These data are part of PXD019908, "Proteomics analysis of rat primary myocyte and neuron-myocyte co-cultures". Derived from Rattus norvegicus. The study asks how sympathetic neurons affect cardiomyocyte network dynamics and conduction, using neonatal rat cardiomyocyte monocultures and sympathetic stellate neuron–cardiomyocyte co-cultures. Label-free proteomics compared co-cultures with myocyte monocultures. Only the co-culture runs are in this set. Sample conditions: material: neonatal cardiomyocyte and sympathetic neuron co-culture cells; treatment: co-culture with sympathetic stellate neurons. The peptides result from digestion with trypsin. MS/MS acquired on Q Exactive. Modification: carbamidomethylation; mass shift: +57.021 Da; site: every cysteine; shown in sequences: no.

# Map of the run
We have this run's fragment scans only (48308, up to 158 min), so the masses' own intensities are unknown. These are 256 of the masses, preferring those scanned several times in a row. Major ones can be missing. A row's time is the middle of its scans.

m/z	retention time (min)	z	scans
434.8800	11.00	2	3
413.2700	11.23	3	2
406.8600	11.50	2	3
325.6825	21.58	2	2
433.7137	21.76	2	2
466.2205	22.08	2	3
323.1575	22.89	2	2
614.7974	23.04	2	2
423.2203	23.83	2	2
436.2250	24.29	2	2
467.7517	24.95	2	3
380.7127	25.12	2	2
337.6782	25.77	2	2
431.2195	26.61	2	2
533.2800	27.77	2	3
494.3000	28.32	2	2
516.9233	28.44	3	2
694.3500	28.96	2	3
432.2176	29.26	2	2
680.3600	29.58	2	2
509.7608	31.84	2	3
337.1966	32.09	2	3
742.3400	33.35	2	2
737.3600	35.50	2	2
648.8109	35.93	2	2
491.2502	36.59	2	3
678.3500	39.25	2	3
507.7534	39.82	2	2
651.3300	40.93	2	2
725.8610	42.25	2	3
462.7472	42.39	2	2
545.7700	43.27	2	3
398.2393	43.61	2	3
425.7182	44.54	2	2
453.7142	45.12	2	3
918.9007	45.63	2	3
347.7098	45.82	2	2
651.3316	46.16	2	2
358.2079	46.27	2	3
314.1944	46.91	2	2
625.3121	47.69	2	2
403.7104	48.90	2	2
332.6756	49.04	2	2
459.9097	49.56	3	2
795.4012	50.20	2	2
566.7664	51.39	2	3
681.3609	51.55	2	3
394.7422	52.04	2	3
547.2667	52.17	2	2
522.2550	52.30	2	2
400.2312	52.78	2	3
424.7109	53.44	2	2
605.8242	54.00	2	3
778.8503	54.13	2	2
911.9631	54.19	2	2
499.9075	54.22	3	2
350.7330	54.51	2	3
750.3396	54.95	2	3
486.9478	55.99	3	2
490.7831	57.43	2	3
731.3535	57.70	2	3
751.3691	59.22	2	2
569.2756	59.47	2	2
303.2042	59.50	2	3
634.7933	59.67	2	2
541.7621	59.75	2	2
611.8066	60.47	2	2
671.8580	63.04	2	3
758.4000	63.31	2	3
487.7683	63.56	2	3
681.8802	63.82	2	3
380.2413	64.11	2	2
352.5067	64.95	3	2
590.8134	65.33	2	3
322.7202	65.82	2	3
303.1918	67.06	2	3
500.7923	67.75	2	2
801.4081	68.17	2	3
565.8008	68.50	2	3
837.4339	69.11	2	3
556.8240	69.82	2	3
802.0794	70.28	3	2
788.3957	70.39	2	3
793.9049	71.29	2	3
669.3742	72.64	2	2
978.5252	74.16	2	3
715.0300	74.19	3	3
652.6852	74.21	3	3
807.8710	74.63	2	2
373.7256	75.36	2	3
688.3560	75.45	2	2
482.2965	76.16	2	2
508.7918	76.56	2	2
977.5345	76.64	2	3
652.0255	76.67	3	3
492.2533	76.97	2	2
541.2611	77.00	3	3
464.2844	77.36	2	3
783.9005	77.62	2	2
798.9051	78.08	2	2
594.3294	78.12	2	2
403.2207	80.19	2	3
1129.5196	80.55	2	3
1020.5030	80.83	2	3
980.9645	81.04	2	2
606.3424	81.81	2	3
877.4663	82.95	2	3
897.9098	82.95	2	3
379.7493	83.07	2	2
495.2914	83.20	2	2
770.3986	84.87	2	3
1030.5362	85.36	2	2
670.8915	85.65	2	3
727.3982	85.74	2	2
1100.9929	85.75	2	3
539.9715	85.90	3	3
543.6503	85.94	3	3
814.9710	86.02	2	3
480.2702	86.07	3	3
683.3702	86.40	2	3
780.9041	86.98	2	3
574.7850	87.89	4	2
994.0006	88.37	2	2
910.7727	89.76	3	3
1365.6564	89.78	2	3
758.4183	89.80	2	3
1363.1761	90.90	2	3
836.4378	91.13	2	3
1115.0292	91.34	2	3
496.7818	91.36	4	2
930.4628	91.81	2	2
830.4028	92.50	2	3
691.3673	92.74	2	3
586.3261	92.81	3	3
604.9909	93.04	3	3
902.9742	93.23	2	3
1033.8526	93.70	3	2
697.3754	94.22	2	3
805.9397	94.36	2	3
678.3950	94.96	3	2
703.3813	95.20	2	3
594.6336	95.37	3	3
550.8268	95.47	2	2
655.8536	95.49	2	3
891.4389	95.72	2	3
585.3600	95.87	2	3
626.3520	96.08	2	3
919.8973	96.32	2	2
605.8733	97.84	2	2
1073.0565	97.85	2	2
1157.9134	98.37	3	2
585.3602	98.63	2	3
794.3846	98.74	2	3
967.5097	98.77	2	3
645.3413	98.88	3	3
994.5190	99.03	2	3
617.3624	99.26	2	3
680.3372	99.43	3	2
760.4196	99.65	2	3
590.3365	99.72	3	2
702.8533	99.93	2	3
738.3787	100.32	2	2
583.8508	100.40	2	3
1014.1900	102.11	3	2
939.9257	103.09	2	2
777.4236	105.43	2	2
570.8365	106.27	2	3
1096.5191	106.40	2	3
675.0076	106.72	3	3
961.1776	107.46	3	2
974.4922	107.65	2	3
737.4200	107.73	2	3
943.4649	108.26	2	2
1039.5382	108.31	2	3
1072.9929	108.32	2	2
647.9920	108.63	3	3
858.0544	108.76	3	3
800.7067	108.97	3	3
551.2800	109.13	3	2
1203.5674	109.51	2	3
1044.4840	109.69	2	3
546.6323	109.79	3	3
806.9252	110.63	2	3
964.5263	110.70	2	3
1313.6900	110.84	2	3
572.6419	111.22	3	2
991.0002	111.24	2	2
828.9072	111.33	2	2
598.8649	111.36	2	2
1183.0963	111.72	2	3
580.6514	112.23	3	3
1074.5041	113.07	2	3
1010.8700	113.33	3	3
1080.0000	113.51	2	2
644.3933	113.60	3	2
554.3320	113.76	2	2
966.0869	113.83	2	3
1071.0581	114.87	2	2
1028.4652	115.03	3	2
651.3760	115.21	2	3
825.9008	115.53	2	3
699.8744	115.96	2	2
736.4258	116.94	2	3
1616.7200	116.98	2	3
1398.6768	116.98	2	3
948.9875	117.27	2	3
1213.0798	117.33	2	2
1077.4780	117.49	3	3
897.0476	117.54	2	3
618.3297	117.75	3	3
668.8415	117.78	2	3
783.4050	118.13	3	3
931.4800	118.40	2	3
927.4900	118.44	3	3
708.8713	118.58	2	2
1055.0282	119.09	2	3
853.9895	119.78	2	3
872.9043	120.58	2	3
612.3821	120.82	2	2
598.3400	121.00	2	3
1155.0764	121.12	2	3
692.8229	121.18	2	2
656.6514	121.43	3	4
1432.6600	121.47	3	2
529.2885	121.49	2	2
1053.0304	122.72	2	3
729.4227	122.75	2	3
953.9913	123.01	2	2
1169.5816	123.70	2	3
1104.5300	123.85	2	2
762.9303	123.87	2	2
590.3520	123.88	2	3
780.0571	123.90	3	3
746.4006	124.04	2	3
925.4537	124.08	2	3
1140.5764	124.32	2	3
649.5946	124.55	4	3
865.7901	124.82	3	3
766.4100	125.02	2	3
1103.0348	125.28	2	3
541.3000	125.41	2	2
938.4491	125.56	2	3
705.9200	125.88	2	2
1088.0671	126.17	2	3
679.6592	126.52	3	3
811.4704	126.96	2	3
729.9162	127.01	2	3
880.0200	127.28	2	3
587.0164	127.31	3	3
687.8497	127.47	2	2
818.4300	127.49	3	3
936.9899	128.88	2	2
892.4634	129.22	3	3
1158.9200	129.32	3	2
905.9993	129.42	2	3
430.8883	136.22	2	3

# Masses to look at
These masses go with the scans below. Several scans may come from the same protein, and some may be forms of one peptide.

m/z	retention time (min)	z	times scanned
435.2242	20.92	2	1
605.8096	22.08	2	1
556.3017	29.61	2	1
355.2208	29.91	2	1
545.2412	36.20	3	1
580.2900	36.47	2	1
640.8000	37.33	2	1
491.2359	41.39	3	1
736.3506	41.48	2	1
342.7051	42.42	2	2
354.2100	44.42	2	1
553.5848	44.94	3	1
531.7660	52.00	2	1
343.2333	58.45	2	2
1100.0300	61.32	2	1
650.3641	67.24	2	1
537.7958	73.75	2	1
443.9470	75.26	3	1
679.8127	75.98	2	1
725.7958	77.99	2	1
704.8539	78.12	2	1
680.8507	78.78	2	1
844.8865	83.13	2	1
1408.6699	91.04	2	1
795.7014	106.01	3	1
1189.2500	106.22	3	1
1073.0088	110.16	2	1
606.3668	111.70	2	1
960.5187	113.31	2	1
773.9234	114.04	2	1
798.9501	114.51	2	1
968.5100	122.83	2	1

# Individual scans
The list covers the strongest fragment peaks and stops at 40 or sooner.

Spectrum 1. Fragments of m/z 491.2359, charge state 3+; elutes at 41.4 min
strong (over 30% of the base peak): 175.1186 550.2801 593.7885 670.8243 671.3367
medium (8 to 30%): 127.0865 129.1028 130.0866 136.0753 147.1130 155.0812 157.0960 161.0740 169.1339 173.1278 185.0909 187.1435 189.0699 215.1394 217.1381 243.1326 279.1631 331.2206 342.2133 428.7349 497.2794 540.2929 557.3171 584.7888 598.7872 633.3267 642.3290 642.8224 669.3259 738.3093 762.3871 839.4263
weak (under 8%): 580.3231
Assigned peaks: y1 +R = 175.1186 | y2 +R = 331.2206 | y4 +PE = 557.3171 | y4²⁺ = 279.1631 | y7²⁺ +GIE = 428.7349 | y10²⁺ +GGE = 550.2801 | y11²⁺ +S = 593.7885 | y12²⁺ +P = 642.3290 | y13²⁺ +G = 670.8243 | b2 +MG = 189.0699 | y4-NH3 = 540.2929 | y5-NH3 = 669.3259 | y7-NH3 = 839.4263 | y11-H2O²⁺ = 584.7888 | y12-H2O²⁺ = 633.3267 | a2 = 161.0740 | int(GP-CO) = 127.0865 | int(GP) = 155.0812 | int(PS-CO) = 157.0960 | int(PS) = 185.0909 | int(IE-CO) = 215.1394 | int(IE) = 243.1326
Call: MGPSGGEGIEPERR
Assignment confidence: 0.99
Close rivals: none close
Protein: LIM and SH3 domain protein 1 (Lasp1, Q99MZ8)

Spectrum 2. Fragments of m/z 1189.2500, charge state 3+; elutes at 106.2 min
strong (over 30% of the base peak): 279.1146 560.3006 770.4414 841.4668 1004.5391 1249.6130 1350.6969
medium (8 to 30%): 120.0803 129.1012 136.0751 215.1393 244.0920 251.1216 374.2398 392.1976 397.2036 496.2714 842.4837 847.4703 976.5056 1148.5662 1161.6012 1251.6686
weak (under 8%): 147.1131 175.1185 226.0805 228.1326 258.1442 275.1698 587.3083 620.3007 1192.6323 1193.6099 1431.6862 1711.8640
Assigned peaks: y1 +K = 147.1131 | y2 +Q = 275.1698 | y3 +V = 374.2398 | y5 +GE = 560.3006 | y7 +PI = 770.4414 | y8 +A = 841.4668 | y9 +Y = 1004.5391 | y11 +ST = 1192.6323 | y13 +TG = 1350.6969 | y16 +FTI = 1711.8640 | b2 +MF = 279.1146 | b3 +I = 392.1976 | b5 +LD = 620.3007 | b7 +KV = 847.4703 | b8 +E = 976.5056 | b10 +GD = 1148.5662 | b11 +T = 1249.6130 | y1-H2O = 129.1012 | y2-NH3 = 258.1442 | a2 = 251.1216 | int(TI) = 215.1393 | int(NE-H2O) = 226.0805 | int(LN) = 228.1326 | int(NE) = 244.0920 | int(PIGE) = 397.2036 | int(PIGEV) = 496.2714 | F immonium = 120.0803 | Y immonium = 136.0751
Call: MFILDKVEGDTCSLNEFTITGSTYAPIGEVQK via the M+2 peak
Assignment confidence: 0.95
Close rivals: none close
Protein: Sarcoplasmic/endoplasmic reticulum calcium ATPase 2 (Atp2a2, P11507)

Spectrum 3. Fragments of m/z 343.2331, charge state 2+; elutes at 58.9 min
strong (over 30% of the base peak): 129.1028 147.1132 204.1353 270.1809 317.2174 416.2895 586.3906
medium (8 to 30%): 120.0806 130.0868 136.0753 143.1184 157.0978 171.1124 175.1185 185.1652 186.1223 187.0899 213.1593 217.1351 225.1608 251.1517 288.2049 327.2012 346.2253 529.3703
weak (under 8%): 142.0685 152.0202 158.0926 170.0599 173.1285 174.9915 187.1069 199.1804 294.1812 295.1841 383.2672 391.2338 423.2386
Assigned peaks: y1 +K = 147.1132 | y2 +G = 204.1353 | y3 +I = 317.2174 | y4 +V = 416.2895 | y5 +L = 529.3703 | y6 +G = 586.3906 | b2 +VG = 157.0978 | b3 +L = 270.1809 | y1-NH3 = 130.0868 | y2-H2O = 186.1223 | y2-NH3 = 187.1069 | a2 = 129.1028 | int(GL-CO) = 143.1184 | int(GL) = 171.1124 | int(LV-CO) = 185.1652 | int(LV) = 213.1593 | int(GLVI) = 383.2672
Call: VGLVIGK
Assignment confidence: 0.99
Close rivals: none close
Protein: Far upstream element binding protein 3 (Fubp3, G3V829)

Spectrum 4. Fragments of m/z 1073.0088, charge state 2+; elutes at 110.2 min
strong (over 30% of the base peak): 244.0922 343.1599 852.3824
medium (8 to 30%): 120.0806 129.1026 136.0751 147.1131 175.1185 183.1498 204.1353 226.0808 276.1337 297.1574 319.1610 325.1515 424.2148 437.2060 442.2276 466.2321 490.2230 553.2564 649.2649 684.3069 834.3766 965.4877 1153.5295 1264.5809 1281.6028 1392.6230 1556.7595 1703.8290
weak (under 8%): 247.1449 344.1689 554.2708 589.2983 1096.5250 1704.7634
Assigned peaks: y1 +K = 147.1131 | y2 +G = 204.1353 | y3 +D = 319.1610 | y4 +F = 466.2321 | y5 +S = 553.2564 | y6 +M = 684.3069 | y8 +PA = 852.3824 | y9 +L = 965.4877 | y10 +M = 1096.5250 | y11 +G = 1153.5295 | y12 +Q = 1281.6028 | b2 +EN = 244.0922 | b3 +V = 343.1599 | b4 +V = 442.2276 | b5 +F = 589.2983 | y1-H2O = 129.1026 | y8-H2O = 834.3766 | y12-NH3 = 1264.5809 | y13-NH3 = 1392.6230 | b2-H2O = 226.0808 | b3-H2O = 325.1515 | b4-H2O = 424.2148 | int(VF) = 247.1449 | int(FQ) = 276.1337 | int(PAMSFD) = 649.2649 | F immonium = 120.0806
Call: ENVVFFQQGMLPAMSFDGK
Assignment confidence: 0.99
Close rivals: none close
Protein: UDP-N-acetylglucosamine pyrophosphorylase 1 (Uap1, D3ZF39)

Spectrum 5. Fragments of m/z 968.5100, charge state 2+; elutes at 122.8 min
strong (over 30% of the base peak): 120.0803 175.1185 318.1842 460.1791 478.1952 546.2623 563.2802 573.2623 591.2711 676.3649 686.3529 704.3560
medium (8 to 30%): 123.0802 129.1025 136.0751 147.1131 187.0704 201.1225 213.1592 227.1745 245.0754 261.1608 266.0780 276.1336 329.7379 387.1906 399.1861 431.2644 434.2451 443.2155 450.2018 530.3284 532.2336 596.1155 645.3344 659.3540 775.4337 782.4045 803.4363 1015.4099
Assigned peaks: -
Call: unidentified

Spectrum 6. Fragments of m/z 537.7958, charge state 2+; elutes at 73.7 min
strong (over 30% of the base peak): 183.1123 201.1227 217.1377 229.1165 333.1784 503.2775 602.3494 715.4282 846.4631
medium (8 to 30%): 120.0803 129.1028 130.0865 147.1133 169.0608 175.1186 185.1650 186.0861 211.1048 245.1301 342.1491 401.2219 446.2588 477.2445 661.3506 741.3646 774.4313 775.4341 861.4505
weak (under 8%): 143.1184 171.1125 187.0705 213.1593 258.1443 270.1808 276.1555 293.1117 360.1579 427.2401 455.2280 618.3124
Assigned peaks: y1 +K = 147.1133 | y2 +E = 276.1555 | y3 +G = 333.1784 | y4 +I = 446.2588 | y5 +G = 503.2775 | y6 +V = 602.3494 | y7 +I = 715.4282 | y8 +M = 846.4631 | b2 +EV = 229.1165 | b3 +M = 360.1579 | y1-H2O = 129.1028 | y1-NH3 = 130.0865 | y2-H2O = 258.1443 | b2-H2O = 211.1048 | b3-H2O = 342.1491 | b4-H2O = 455.2280 | a2 = 201.1227 | int(GI-CO) = 143.1184 | int(GE-H2O) = 169.0608 | int(GI) = 171.1125 | int(IV-CO) = 185.1650 | int(GE) = 187.0705 | int(IV) = 213.1593 | int(MI-CO) = 217.1377 | int(MI) = 245.1301 | int(IVG) = 270.1808 | int(MIVG) = 401.2219
Call: EVMIVGIGEK
Assignment confidence: 0.99
Close rivals: none close
Protein: ATP synthase F(1) complex subunit gamma, mitochondrial (Atp5f1c, P35435)

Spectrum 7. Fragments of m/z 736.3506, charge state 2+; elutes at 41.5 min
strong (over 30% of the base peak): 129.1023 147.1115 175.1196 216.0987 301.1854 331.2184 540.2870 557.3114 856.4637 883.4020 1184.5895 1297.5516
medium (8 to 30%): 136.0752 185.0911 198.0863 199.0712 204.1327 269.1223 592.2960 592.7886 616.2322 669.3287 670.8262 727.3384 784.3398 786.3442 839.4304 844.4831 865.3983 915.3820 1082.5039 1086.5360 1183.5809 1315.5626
The same neutral mass as scan 1, at another charge and at about the same time. Recurring here: scan 1's y1, y2, y4 and y13²⁺.
Assigned peaks: y1 +R = 175.1196 | y2 +R = 331.2184 | y4 +PE = 557.3114 | y7 +GIE = 856.4637 | y13²⁺ = 670.8262 | b7 = 616.2322 | b9 +GI = 786.3442 | b10 +E = 915.3820 | b13 +PER = 1297.5516 | y4-NH3 = 540.2870 | y5-NH3 = 669.3287 | y7-NH3 = 839.4304 | y10-NH3 = 1082.5039 | prec-H2O²⁺ = 727.3384 | int(PS) = 185.0911
Call: MGPSGGEGIEPERR
Assignment confidence: 0.90
Close rivals: none close
Protein: LIM and SH3 domain protein 1 (Lasp1, Q99MZ8)

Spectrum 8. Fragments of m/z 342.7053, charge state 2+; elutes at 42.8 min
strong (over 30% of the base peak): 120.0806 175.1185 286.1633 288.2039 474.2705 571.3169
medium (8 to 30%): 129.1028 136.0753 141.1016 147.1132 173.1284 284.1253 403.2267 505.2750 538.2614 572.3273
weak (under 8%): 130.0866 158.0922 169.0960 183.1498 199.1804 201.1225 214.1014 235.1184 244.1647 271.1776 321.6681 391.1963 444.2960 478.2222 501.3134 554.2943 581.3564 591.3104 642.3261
Assigned peaks: -
Call: not identified

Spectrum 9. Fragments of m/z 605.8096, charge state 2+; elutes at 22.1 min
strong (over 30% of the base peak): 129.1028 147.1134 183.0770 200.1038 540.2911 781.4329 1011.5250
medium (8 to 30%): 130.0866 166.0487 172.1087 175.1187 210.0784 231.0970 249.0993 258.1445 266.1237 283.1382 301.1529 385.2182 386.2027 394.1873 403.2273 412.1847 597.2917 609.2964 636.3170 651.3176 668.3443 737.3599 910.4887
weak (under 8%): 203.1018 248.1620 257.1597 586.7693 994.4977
Assigned peaks: y1 +K = 147.1134 | y3 +QQ = 403.2273 | y4 +H = 540.2911 | y5 +Q = 668.3443 | y6 +L = 781.4329 | y7 +E = 910.4887 | y8 +T = 1011.5250 | b2 +AQ = 200.1038 | b3 +T = 301.1529 | y1-H2O = 129.1028 | y1-NH3 = 130.0866 | y2-H2O = 257.1597 | y2-NH3 = 258.1445 | y3-H2O = 385.2182 | y3-NH3 = 386.2027 | y5-NH3 = 651.3176 | y8-NH3 = 994.4977 | b2-NH3 = 183.0770 | b3-H2O = 283.1382 | b4-H2O = 412.1847 | a2 = 172.1087 | prec-NH3²⁺ = 597.2917 | int(TE-CO) = 203.1018 | int(TE) = 231.0970 | int(QH) = 266.1237 | int(QHQ) = 394.1873
Call: AQTELQHQQK
Assignment confidence: 0.99
Close rivals: none close
Protein: Golgin B1 (Golgb1, G3V6A8)

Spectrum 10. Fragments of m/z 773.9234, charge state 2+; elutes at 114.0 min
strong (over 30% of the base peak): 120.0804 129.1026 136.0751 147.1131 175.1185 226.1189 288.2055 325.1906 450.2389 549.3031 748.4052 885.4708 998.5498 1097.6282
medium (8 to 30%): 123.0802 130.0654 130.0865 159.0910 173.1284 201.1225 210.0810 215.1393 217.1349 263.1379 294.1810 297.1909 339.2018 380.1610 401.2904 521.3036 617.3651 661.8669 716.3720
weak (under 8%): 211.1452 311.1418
Assigned peaks: y1 +R = 175.1185 | y2 +L = 288.2055 | y3 +L = 401.2904 | y5 +SE = 617.3651 | y6 +M = 748.4052 | y7 +H = 885.4708 | y8 +L = 998.5498 | y9 +V = 1097.6282 | y11²⁺ +PQ = 661.8669 | b4 = 450.2389 | b5 +V = 549.3031 | a3 = 294.1810 | int(LP) = 211.1452 | int(PQ) = 226.1189 | int(PQV) = 325.1906 | int(LPQ) = 339.2018
Call: [-17.0265]-QLPQVLHMSELLR
Assignment confidence: 0.99
Close rivals: none close
Protein: SKI2 subunit of superkiller complex (Skic2, A0ABK0KVJ4)

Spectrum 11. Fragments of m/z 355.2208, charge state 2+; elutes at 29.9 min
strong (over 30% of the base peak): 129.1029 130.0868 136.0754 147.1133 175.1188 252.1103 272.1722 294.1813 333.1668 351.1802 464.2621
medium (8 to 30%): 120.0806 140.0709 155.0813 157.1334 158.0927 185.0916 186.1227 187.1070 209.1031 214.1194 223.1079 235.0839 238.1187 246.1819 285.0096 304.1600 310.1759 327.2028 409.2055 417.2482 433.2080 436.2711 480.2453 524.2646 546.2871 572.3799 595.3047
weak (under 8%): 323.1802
Assigned peaks: y1 +K = 147.1133 | y2 +V = 246.1819 | b4 = 351.1802 | b5 +L = 464.2621 | y1-NH3 = 130.0868 | b4-H2O = 333.1668 | a2 = 129.1029 | a4 = 323.1802
Call: GVHGLVK
Assignment confidence: 0.70
Close rivals: another sequence or form (confidence 0.30)
Protein: Carboxypeptidase D (Cpd, Q9JHW1), if the peptide is right

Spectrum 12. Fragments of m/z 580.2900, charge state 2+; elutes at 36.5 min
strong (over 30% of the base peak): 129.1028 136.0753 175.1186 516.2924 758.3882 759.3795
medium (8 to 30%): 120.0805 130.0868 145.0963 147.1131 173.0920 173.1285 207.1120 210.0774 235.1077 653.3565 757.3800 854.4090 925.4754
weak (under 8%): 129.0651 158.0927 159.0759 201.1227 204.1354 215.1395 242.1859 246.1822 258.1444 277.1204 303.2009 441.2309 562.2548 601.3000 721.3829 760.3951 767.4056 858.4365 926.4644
Assigned peaks: y1 +R = 175.1186 | y4 +PIM = 516.2924 | y5 +H = 653.3565 | y6 +N = 767.4056 | y8 +AS = 925.4754 | b2 +AY = 235.1077 | b8 = 854.4090 | y1-NH3 = 158.0927 | a2 = 207.1120 | Y immonium = 136.0753
Call: AYASNHPIMR
Assignment confidence: 0.90
Close rivals: none close
Protein: Carboxypeptidase D (Cpd, Q9JHW1)

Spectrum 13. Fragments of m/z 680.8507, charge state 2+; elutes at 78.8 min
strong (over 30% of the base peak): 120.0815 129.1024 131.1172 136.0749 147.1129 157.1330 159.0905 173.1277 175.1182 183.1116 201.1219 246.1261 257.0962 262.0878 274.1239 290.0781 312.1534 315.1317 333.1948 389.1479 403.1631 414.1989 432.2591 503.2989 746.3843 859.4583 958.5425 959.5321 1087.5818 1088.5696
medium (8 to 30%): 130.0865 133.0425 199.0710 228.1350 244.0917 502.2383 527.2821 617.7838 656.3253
Assigned peaks: y1 +K = 147.1129 | y2 +W = 333.1948 | y3 +V = 432.2591 | y4 +A = 503.2989 | y6 +NE = 746.3843 | y7 +I = 859.4583 | y8 +V = 958.5425 | y9 +E = 1087.5818 | b2 +IC = 274.1239 | b3 +E = 403.1631 | b4 +V = 502.2383 | y1-H2O = 129.1024 | y1-NH3 = 130.0865 | a2 = 246.1261 | int(IN) = 228.1350 | int(NE) = 244.0917 | int(NEA) = 315.1317 | int(CEV) = 389.1479 | int(NEAV) = 414.1989 | C(cam) immonium = 133.0425 | W immonium = 159.0905
Call: ICEVINEAVWK
Assignment confidence: 0.99
Close rivals: none close
Protein: Tripeptidyl-peptidase 2 (Tpp2, Q64560)

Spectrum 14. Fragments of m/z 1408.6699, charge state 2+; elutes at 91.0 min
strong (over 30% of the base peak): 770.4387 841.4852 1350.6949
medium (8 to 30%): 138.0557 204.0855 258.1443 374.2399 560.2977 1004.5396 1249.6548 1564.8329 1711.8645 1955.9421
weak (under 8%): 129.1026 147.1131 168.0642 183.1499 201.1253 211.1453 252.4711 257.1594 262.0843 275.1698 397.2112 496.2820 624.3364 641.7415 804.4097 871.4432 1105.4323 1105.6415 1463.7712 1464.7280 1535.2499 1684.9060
Assigned peaks: y1 +K = 147.1131 | y2 +Q = 275.1698 | y3 +V = 374.2399 | y5 +GE = 560.2977 | y7 +PI = 770.4387 | y8 +A = 841.4852 | y9 +Y = 1004.5396 | y12 +GST = 1249.6548 | y13 +T = 1350.6949 | y14 +I = 1463.7712 | y15 +T = 1564.8329 | y16 +F = 1711.8645 | b10 = 1105.4323 | y1-H2O = 129.1026 | y2-H2O = 257.1594 | a2 = 201.1253 | a3 = 258.1443 | int(PI-CO) = 183.1499 | int(PI) = 211.1453 | int(TC) = 262.0843 | int(PIGEVQ) = 624.3364
Call: VEGDTCSLNEFTITGSTYAPIGEVQK
Assignment confidence: 0.90
Close rivals: none close
Protein: Sarcoplasmic/endoplasmic reticulum calcium ATPase 2 (Atp2a2, P11507)

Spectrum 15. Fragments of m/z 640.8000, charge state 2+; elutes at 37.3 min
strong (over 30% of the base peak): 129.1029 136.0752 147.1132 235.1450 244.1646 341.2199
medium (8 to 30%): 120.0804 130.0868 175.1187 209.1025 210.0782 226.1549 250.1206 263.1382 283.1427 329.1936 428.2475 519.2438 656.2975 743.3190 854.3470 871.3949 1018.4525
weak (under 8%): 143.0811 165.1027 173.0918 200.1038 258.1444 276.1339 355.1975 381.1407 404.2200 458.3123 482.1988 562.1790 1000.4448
Assigned peaks: y1 +K = 147.1132 | y4 +AAD = 404.2200 | y5 +D = 519.2438 | y6 +H = 656.2975 | y7 +S = 743.3190 | y8 +Q = 871.3949 | y9 +F = 1018.4525 | b2 +VY = 263.1382 | y1-H2O = 129.1029 | y1-NH3 = 130.0868 | y8-NH3 = 854.3470 | y9-H2O = 1000.4448 | a2 = 235.1450 | int(AA) = 143.0811 | int(FQ) = 276.1339 | F immonium = 120.0804 | Y immonium = 136.0752
Call: VYFQSHDAADK
Assignment confidence: 0.99
Close rivals: none close
Protein: Heterogeneous nuclear ribonucleoprotein A0 (Hnrnpa0, A0ABK0LU98)

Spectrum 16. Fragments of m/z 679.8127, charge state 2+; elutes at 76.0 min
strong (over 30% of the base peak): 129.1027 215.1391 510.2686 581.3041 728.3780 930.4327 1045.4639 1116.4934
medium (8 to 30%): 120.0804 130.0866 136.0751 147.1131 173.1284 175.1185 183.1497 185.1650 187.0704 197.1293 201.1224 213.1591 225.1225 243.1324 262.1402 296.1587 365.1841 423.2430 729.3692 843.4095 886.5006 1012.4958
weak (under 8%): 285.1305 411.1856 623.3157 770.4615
Assigned peaks: y1 +R = 175.1185 | y3 +TF = 423.2430 | y4 +S = 510.2686 | y5 +A = 581.3041 | y6 +F = 728.3780 | y7 +D = 843.4095 | y8 +S = 930.4327 | y9 +D = 1045.4639 | y10 +A = 1116.4934 | b2 +EL = 243.1324 | b2-H2O = 225.1225 | b3-H2O = 296.1587 | b4-H2O = 411.1856 | a2 = 215.1391 | int(AD) = 187.0704 | F immonium = 120.0804
Call: ELADSDFASTFR
Assignment confidence: 0.99
Close rivals: none close
Protein: COP9 signalosome subunit 7A (Cops7a, G3V8Z9)

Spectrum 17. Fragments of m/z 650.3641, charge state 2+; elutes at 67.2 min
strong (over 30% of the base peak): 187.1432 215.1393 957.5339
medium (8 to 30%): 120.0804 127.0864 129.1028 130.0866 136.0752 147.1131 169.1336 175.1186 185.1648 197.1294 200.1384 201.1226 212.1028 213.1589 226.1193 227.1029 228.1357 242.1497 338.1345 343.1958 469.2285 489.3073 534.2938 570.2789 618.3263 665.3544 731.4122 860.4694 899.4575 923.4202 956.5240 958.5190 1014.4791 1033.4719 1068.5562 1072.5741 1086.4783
Assigned peaks: y1 +K = 147.1131 | y4 +TLQ = 489.3073 | y7 +ELE = 860.4694 | y8 +P = 957.5339 | b2 +TL = 215.1393 | b3 +Q = 343.1958 | y1-H2O = 129.1028 | y1-NH3 = 130.0866 | y9-NH3 = 1068.5562 | y9-H2O²⁺ = 534.2938 | b2-H2O = 197.1294 | b6-NH3 = 665.3544 | a2 = 187.1432 | int(QP) = 226.1193 | int(PE) = 227.1029 | int(LQ) = 242.1497 | int(PELE) = 469.2285 | int(PELET) = 570.2789
Call: TLQPELETLQK
Assignment confidence: 0.90
Close rivals: none close
Protein: Golgin B1 (Golgb1, G3V6A8)

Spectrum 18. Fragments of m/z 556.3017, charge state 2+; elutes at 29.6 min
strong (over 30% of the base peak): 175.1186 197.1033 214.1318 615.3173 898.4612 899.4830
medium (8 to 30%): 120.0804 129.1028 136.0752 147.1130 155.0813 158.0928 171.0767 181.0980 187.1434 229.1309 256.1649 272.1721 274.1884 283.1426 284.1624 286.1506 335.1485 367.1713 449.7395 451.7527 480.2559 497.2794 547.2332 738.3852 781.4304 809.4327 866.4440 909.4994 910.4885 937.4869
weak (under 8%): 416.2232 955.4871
Assigned peaks: y1 +R = 175.1186 | b4 = 283.1426 | b10 = 866.4440 | b11 +A = 937.4869 | y2-NH3 = 229.1309 | y9-NH3 = 909.4994 | a3 = 158.0928
Call: GGAPAGVEARAR
Assignment confidence: 0.60
Close rivals: another sequence or form (confidence 0.40)

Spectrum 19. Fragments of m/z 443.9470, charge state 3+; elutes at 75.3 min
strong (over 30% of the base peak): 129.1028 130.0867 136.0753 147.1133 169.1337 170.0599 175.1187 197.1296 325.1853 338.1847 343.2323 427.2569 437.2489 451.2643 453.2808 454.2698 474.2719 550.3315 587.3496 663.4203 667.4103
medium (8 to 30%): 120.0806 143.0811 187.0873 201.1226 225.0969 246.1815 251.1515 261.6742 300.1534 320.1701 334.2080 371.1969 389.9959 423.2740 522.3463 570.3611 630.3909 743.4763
Assigned peaks: y1 +K = 147.1133 | y2 +V = 246.1815 | y3 +P = 343.2323 | y5 +VQ = 570.3611 | y6 +P = 667.4103 | y6²⁺ = 334.2080 | b2 +IS = 201.1226 | b3 +H = 338.1847 | b4 +L = 451.2643 | b5 +V = 550.3315 | b6 +L = 663.4203 | y1-H2O = 129.1028 | y1-NH3 = 130.0867 | y4-H2O = 453.2808 | y4-NH3 = 454.2698 | b3-H2O = 320.1701 | int(PV-CO) = 169.1337 | int(PV) = 197.1296 | int(SH) = 225.0969 | int(HL) = 251.1515 | int(PVQ) = 325.1853 | int(SHLV) = 437.2489
Call: ISHLVLPVQPVK
Assignment confidence: 0.99
Close rivals: none close
Protein: Torsin-1A-interacting protein 2 (Tor1aip2, Q6P752)

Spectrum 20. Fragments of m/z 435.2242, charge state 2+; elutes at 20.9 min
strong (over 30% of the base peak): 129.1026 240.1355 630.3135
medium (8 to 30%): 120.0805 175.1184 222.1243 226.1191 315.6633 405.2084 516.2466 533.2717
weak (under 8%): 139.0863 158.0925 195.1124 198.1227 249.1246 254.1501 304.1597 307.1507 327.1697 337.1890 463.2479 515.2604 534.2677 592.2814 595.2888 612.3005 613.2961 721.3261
Assigned peaks: y1 +R = 175.1184 | y2 +E = 304.1597 | y3 +T = 405.2084 | y4 +Q = 533.2717 | y5 +P = 630.3135 | y5²⁺ = 315.6633 | b2 +[-17.0265]-QK = 240.1355 | b3 +P = 337.1890 | y1-NH3 = 158.0925 | y4-H2O = 515.2604 | y4-NH3 = 516.2466 | y5-H2O = 612.3005 | y5-NH3 = 613.2961 | y5-NH3²⁺ = 307.1507 | b2-H2O = 222.1243 | int(PQ-CO) = 198.1227 | int(PQ) = 226.1191
Call: [-17.0265]-QKPQTER
Assignment confidence: 0.90
Close rivals: none close
Protein: Elongation factor 1-gamma (Eef1g, Q68FR6)

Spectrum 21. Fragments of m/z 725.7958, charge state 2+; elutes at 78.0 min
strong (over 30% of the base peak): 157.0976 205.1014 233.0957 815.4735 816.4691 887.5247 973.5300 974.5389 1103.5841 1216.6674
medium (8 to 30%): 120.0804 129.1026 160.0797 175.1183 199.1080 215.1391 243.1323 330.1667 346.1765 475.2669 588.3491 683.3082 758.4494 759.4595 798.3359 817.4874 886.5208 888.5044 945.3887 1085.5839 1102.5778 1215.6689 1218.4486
Assigned peaks: y5 = 683.3082 | y6 +D = 798.3359 | y7 +F = 945.3887 | b2 +MT = 233.0957 | y1-H2O = 129.1026 | a2 = 205.1014 | F immonium = 120.0804
Call: MTGSEFDFEEMK
Assignment confidence: 0.85
Close rivals: another sequence or form (confidence 0.15)
Protein: Rab GDP dissociation inhibitor beta (Gdi2, P50399)
Likely interfering peptide: TMLESAGGLIQTAR [z=2] - y1 = 175.1183 | b3 = 346.1765 | y5 = 588.3491 | y7 = 758.4494 | y8 = 815.4735 | y11 = 1102.5778 | y12 = 1215.6689

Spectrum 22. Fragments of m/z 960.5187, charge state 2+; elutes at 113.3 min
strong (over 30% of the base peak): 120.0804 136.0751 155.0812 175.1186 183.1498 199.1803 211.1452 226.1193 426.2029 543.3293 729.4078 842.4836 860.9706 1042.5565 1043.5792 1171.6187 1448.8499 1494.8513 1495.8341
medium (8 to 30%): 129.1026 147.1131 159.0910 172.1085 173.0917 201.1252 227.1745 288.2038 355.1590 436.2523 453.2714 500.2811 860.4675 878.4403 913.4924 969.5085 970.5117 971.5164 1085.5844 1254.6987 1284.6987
Assigned peaks: y1 +R = 175.1186 | y5 = 543.3293 | y6 +W = 729.4078 | y7 +L = 842.4836 | y8 +E = 971.5164 | y9 +A = 1042.5565 | y10 +E = 1171.6187 | y11 +L = 1284.6987 | y13 +PL = 1494.8513 | y16²⁺ +PGA = 860.4675 | b4 = 355.1590 | b5 +A = 426.2029 | a2 = 173.0917 | int(PGA) = 226.1193 | int(PGAPL) = 436.2523 | int(PLLE) = 453.2714 | W immonium = 159.0910 | y16²⁺ 13C = 860.9706
Call: AEPGAPLLEAELWPSLAR
Assignment confidence: 0.90
Close rivals: none close
Protein: Protein-glucosylgalactosylhydroxylysine glucosidase (Pgghg, A6HXL9)

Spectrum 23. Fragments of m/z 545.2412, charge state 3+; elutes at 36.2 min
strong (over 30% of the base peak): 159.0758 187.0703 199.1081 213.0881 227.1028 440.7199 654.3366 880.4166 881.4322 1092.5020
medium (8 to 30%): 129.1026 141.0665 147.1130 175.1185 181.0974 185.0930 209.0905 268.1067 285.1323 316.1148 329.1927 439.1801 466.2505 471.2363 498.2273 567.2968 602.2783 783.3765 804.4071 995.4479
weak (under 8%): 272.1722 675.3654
Assigned peaks: y1 +R = 175.1185 | y2 +P = 272.1722 | y3 +G = 329.1927 | y4 +H = 466.2505 | y5 +T = 567.2968 | y6 +S = 654.3366 | y7 +E = 783.3765 | y8 +P = 880.4166 | y8²⁺ = 440.7199 | y9 +D = 995.4479 | y9²⁺ = 498.2273 | y10 +P = 1092.5020 | b2 +DA = 187.0703 | b3 +E = 316.1148 | y11-H2O²⁺ = 602.2783 | a2 = 159.0758 | int(PD-CO) = 185.0930 | int(EP-CO) = 199.1081 | int(EP-H2O) = 209.0905 | int(PD) = 213.0881 | int(EP) = 227.1028 | int(PEPD) = 439.1801
Call: DAEPEPDPESTHGPR
Assignment confidence: 0.99
Close rivals: none close
Protein: CKLF-like MARVEL transmembrane domain containing 3 (Cmtm3, A0A8I5ZUD6)

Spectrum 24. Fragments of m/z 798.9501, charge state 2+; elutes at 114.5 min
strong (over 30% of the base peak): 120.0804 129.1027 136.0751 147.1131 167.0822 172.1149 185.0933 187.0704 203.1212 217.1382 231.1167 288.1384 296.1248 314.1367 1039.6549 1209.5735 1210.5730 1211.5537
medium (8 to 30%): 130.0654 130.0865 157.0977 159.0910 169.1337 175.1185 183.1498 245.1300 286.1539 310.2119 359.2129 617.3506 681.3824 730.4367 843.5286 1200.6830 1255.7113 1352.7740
Assigned peaks: y1 +K = 147.1131 | y5 = 617.3506 | y6 +L = 730.4367 | y7 +L = 843.5286 | y9 +PV = 1039.6549 | y11 +SE = 1255.7113 | y12 +P = 1352.7740 | b2 +ML = 245.1300 | y1-H2O = 129.1027 | y1-NH3 = 130.0865 | a2 = 217.1382 | int(PSE-H2O) = 296.1248 | int(PVL) = 310.2119 | int(PSE) = 314.1367 | int(PVLLEE) = 681.3824
Call: MLPSEPVLLEELVK
Assignment confidence: 0.99
Close rivals: none close
Protein: WD repeat domain 36 (Wdr36, F1MA04)

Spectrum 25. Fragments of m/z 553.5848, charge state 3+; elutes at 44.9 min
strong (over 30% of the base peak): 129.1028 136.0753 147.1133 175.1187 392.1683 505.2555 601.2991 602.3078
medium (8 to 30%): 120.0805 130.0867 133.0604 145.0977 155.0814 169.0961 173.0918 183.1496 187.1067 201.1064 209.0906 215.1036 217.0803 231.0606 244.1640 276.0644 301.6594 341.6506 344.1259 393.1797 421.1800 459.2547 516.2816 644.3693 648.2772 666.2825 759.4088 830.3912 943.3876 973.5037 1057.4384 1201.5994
Assigned peaks: -
Call: unidentified

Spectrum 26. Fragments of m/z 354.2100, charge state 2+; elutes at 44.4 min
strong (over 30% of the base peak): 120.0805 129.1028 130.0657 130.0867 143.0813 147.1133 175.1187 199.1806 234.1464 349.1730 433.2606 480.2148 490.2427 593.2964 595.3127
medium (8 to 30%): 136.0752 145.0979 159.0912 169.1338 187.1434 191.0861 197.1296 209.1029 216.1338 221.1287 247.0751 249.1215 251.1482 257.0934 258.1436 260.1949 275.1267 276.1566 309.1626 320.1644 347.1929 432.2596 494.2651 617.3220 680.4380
Assigned peaks: -
Call: no confident match

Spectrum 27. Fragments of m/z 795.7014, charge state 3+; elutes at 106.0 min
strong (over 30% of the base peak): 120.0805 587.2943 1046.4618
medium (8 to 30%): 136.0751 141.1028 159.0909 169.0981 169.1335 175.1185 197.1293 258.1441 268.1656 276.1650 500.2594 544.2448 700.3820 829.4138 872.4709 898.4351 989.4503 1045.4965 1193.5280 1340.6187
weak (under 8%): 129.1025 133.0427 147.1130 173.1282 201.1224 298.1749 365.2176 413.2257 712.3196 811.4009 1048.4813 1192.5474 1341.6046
Assigned peaks: y1 +R = 175.1185 | y2 +T = 276.1650 | y3 +H = 413.2257 | y4 +S = 500.2594 | y5 +S = 587.2943 | y6 +L = 700.3820 | y7 +E = 829.4138 | y8 +C = 989.4503 | y9 +G = 1046.4618 | y10 +F = 1193.5280 | y11 +F = 1340.6187 | b2 +VP = 197.1293 | b3 +A = 268.1656 | b4 +P = 365.2176 | b8 = 811.4009 | b9 +S = 898.4351 | b10 +F = 1045.4965 | b11 +F = 1192.5474 | a2 = 169.1335 | int(PA-CO) = 141.1028 | int(PA) = 169.0981 | int(VT-CO) = 173.1282 | int(VT) = 201.1224 | int(PVT) = 298.1749 | int(PVTMD) = 544.2448 | F immonium = 120.0805 | C(cam) immonium = 133.0427
Call: VPAPVTMDSFFFGCELSSHTR
Assignment confidence: 0.99
Close rivals: none close
Protein: Nucleoplasmin-3 (Npm3, D3ZYK9)

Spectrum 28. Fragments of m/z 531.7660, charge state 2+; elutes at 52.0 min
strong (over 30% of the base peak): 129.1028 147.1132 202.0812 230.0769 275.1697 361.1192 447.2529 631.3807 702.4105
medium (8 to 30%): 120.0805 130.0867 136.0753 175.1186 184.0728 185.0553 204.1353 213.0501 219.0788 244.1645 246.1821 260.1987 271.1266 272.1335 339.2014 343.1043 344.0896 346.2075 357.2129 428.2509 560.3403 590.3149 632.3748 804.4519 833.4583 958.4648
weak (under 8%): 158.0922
Assigned peaks: y1 +K = 147.1132 | y2 +G = 204.1353 | y3 +A = 275.1697 | y4 +A = 346.2075 | y5 +T = 447.2529 | y6 +L = 560.3403 | y7 +A = 631.3807 | y8 +A = 702.4105 | y9 +M = 833.4583 | b2 +ND = 230.0769 | b3 +M = 361.1192 | y1-H2O = 129.1028 | y1-NH3 = 130.0867 | b2-NH3 = 213.0501 | b3-H2O = 343.1043 | b3-NH3 = 344.0896 | a2 = 202.0812 | int(AALT) = 357.2129
Call: NDMAALTAAGK
Assignment confidence: 0.99
Close rivals: none close
Protein: ATP synthase F(1) complex subunit gamma, mitochondrial (Atp5f1c, P35435)

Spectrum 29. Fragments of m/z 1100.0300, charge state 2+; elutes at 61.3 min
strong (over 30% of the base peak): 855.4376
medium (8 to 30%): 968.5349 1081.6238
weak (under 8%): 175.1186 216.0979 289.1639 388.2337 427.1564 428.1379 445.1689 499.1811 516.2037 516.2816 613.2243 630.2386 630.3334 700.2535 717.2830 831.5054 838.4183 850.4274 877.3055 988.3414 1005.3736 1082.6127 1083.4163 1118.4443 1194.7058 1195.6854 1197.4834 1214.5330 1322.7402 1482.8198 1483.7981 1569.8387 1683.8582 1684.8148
Assigned peaks: y1 +R = 175.1186 | y2 +N = 289.1639 | y3 +V = 388.2337 | y4 +Q = 516.2816 | y5 +N = 630.3334 | y7 +PQ = 855.4376 | y8 +I = 968.5349 | y9 +I = 1081.6238 | y10 +I = 1194.7058 | y11 +Q = 1322.7402 | y13 +SC = 1569.8387 | y14 +N = 1683.8582 | b2 +NT = 216.0979 | b4 +ND = 445.1689 | b5 +A = 516.2037 | b6 +N = 630.2386 | b7 +S = 717.2830 | b8 +C = 877.3055 | b9 +Q = 1005.3736 | b10 +I = 1118.4443 | y7-NH3 = 838.4183 | b4-H2O = 427.1564 | b4-NH3 = 428.1379 | b5-NH3 = 499.1811 | b6-NH3 = 613.2243 | b7-NH3 = 700.2535 | b9-NH3 = 988.3414 | b11-NH3 = 1214.5330
Call: NTNDANSCQIIIPQNQVNR
Assignment confidence: 0.99
Close rivals: none close
Protein: Rab GDP dissociation inhibitor beta (Gdi2, P50399) (or a close relative)

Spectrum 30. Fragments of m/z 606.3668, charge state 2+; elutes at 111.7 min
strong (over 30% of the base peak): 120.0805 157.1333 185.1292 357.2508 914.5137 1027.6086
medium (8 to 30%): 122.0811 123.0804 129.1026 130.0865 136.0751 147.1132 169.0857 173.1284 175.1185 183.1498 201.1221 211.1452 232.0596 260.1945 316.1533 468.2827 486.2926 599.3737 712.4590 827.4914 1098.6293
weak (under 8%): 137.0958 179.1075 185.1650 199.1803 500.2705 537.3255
Assigned peaks: y1 +K = 147.1132 | y2 +L = 260.1945 | y3 +P = 357.2508 | y4 +E = 486.2926 | y5 +L = 599.3737 | y6 +L = 712.4590 | y7 +D = 827.4914 | y8 +S = 914.5137 | y9 +L = 1027.6086 | y10 +A = 1098.6293 | b2 +LA = 185.1292 | b5 +LSD = 500.2705 | y1-H2O = 129.1026 | y1-NH3 = 130.0865 | y4-H2O = 468.2827 | a2 = 157.1333 | int(LS-CO) = 173.1284 | int(PL-CO) = 183.1498 | int(LS) = 201.1221 | int(PL) = 211.1452
Call: LALSDLLEPLK
Assignment confidence: 0.99
Close rivals: none close
Protein: UTP14A small subunit processome component (Utp14a, A0A8I6AJ81)

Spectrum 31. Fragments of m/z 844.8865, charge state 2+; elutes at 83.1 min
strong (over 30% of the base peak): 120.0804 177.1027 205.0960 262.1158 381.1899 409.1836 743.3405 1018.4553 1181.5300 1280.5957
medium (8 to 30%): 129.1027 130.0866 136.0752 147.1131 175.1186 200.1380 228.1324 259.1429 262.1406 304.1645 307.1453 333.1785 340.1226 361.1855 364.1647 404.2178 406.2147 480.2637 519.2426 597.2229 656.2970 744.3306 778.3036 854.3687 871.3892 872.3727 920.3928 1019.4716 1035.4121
Compared with scan 15, this peptide measures about 408.17 Da heavier. The peaks in common include scan 15's y1, y4, y5, y6, y8 and y9.
Assigned peaks: y1 +K = 147.1131 | y2 +D = 262.1406 | y3 +A = 333.1785 | y4 +A = 404.2178 | y5 +D = 519.2426 | y6 +H = 656.2970 | y7 +S = 743.3405 | y8 +Q = 871.3892 | y9 +F = 1018.4553 | y10 +Y = 1181.5300 | y11 +V = 1280.5957 | b2 +GF = 205.0960 | b3 +G = 262.1158 | b4 +F = 409.1836 | y1-H2O = 129.1027 | y1-NH3 = 130.0866 | y8-NH3 = 854.3687 | a2 = 177.1027 | a4 = 381.1899 | int(GFV) = 304.1645 | F immonium = 120.0804 | Y immonium = 136.0752
Call: GFGFVYFQSHDAADK
Assignment confidence: 0.99
Close rivals: none close
Protein: Heterogeneous nuclear ribonucleoprotein A0 (Hnrnpa0, A0ABK0LU98)

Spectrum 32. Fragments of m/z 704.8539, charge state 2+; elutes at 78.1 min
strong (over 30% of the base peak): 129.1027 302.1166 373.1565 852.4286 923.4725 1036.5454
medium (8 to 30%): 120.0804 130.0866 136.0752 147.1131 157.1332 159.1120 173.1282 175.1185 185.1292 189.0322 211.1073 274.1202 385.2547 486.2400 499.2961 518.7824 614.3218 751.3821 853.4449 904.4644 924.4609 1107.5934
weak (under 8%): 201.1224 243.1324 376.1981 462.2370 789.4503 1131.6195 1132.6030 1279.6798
Assigned peaks: y1 +R = 175.1185 | y3 +PL = 385.2547 | y4 +N = 499.2961 | y5 +D = 614.3218 | y6 +H = 751.3821 | y6²⁺ = 376.1981 | y7 +T = 852.4286 | y8 +A = 923.4725 | y8²⁺ = 462.2370 | y9 +L = 1036.5454 | y9²⁺ = 518.7824 | y10 +A = 1107.5934 | b1 +[+27.9949]-C = 189.0322 | b2 +L = 302.1166 | b3 +A = 373.1565 | b4 +L = 486.2400 | a2 = 274.1202 | int(LA-CO) = 157.1332 | int(LA) = 185.1292
Call: [+27.9949]-CLALATHDNPLR
Assignment confidence: 0.90
Close rivals: none close
Protein: Sarcoplasmic/endoplasmic reticulum calcium ATPase 2 (Atp2a2, P11507)

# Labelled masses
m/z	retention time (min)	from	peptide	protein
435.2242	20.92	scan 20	[-17.0265]-QKPQTER	Eef1g
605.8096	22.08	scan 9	AQTELQHQQK	Golgb1
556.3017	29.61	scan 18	GGAPAGVEARAR (uncertain)	-
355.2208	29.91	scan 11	GVHGLVK (uncertain)	Cpd, if the peptide is right
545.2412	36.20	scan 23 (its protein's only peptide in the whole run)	DAEPEPDPESTHGPR	Cmtm3 (rests on one peptide)
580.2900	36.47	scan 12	AYASNHPIMR	Cpd
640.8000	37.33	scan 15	VYFQSHDAADK	Hnrnpa0
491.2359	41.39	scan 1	MGPSGGEGIEPERR	Lasp1
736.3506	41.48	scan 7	MGPSGGEGIEPERR	Lasp1
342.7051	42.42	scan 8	unlabelled	-
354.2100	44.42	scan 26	unlabelled	-
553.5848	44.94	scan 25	unlabelled	-
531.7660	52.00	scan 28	NDMAALTAAGK	Atp5f1c
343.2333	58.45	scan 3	VGLVIGK	Fubp3
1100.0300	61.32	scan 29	NTNDANSCQIIIPQNQVNR	Gdi2 (or a close relative)
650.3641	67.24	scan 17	TLQPELETLQK	Golgb1
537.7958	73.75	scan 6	EVMIVGIGEK	Atp5f1c
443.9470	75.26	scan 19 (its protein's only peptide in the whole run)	ISHLVLPVQPVK	Tor1aip2 (rests on one peptide)
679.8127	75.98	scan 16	ELADSDFASTFR	Cops7a
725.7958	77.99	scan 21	MTGSEFDFEEMK	Gdi2
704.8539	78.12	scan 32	[+27.9949]-CLALATHDNPLR	Atp2a2
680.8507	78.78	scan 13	ICEVINEAVWK	Tpp2
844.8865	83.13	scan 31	GFGFVYFQSHDAADK	Hnrnpa0
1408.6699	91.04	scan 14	VEGDTCSLNEFTITGSTYAPIGEVQK	Atp2a2
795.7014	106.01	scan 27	VPAPVTMDSFFFGCELSSHTR	Npm3
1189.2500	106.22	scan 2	MFILDKVEGDTCSLNEFTITGSTYAPIGEVQK via the M+2 peak	Atp2a2
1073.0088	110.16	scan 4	ENVVFFQQGMLPAMSFDGK	Uap1
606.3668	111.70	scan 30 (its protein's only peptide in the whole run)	LALSDLLEPLK	Utp14a (rests on one peptide)
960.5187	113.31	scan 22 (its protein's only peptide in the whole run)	AEPGAPLLEAELWPSLAR	Pgghg (rests on one peptide)
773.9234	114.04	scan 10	[-17.0265]-QLPQVLHMSELLR	Skic2
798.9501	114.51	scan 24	MLPSEPVLLEELVK	Wdr36
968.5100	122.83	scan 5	unlabelled	-

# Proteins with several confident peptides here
- Scans 2, 14 and 32: 3 peptides of Sarcoplasmic/endoplasmic reticulum calcium ATPase 2 (Atp2a2, P11507). These scans cover residues 366-397 and 560-571 of its 1043 residues.
- Scans 6 and 28: 2 peptides of ATP synthase F(1) complex subunit gamma, mitochondrial (Atp5f1c, P35435). These scans cover residues 91-111 of its 273 residues.
- Scans 9 and 17: 2 peptides of Golgin B1 (Golgb1, G3V6A8). These scans cover residues 1367-1377 and 2245-2254 of its 3228 residues.
- Scans 15 and 31: 2 peptides of Heterogeneous nuclear ribonucleoprotein A0 (Hnrnpa0, A0ABK0LU98). These scans cover residues 140-154 of its 307 residues.
- Scans 21 and 29: 2 peptides of Rab GDP dissociation inhibitor beta (Gdi2, P50399). These scans cover residues 310-328 and 424-435 of its 445 residues. 1 of the peptides could also come from a close relative.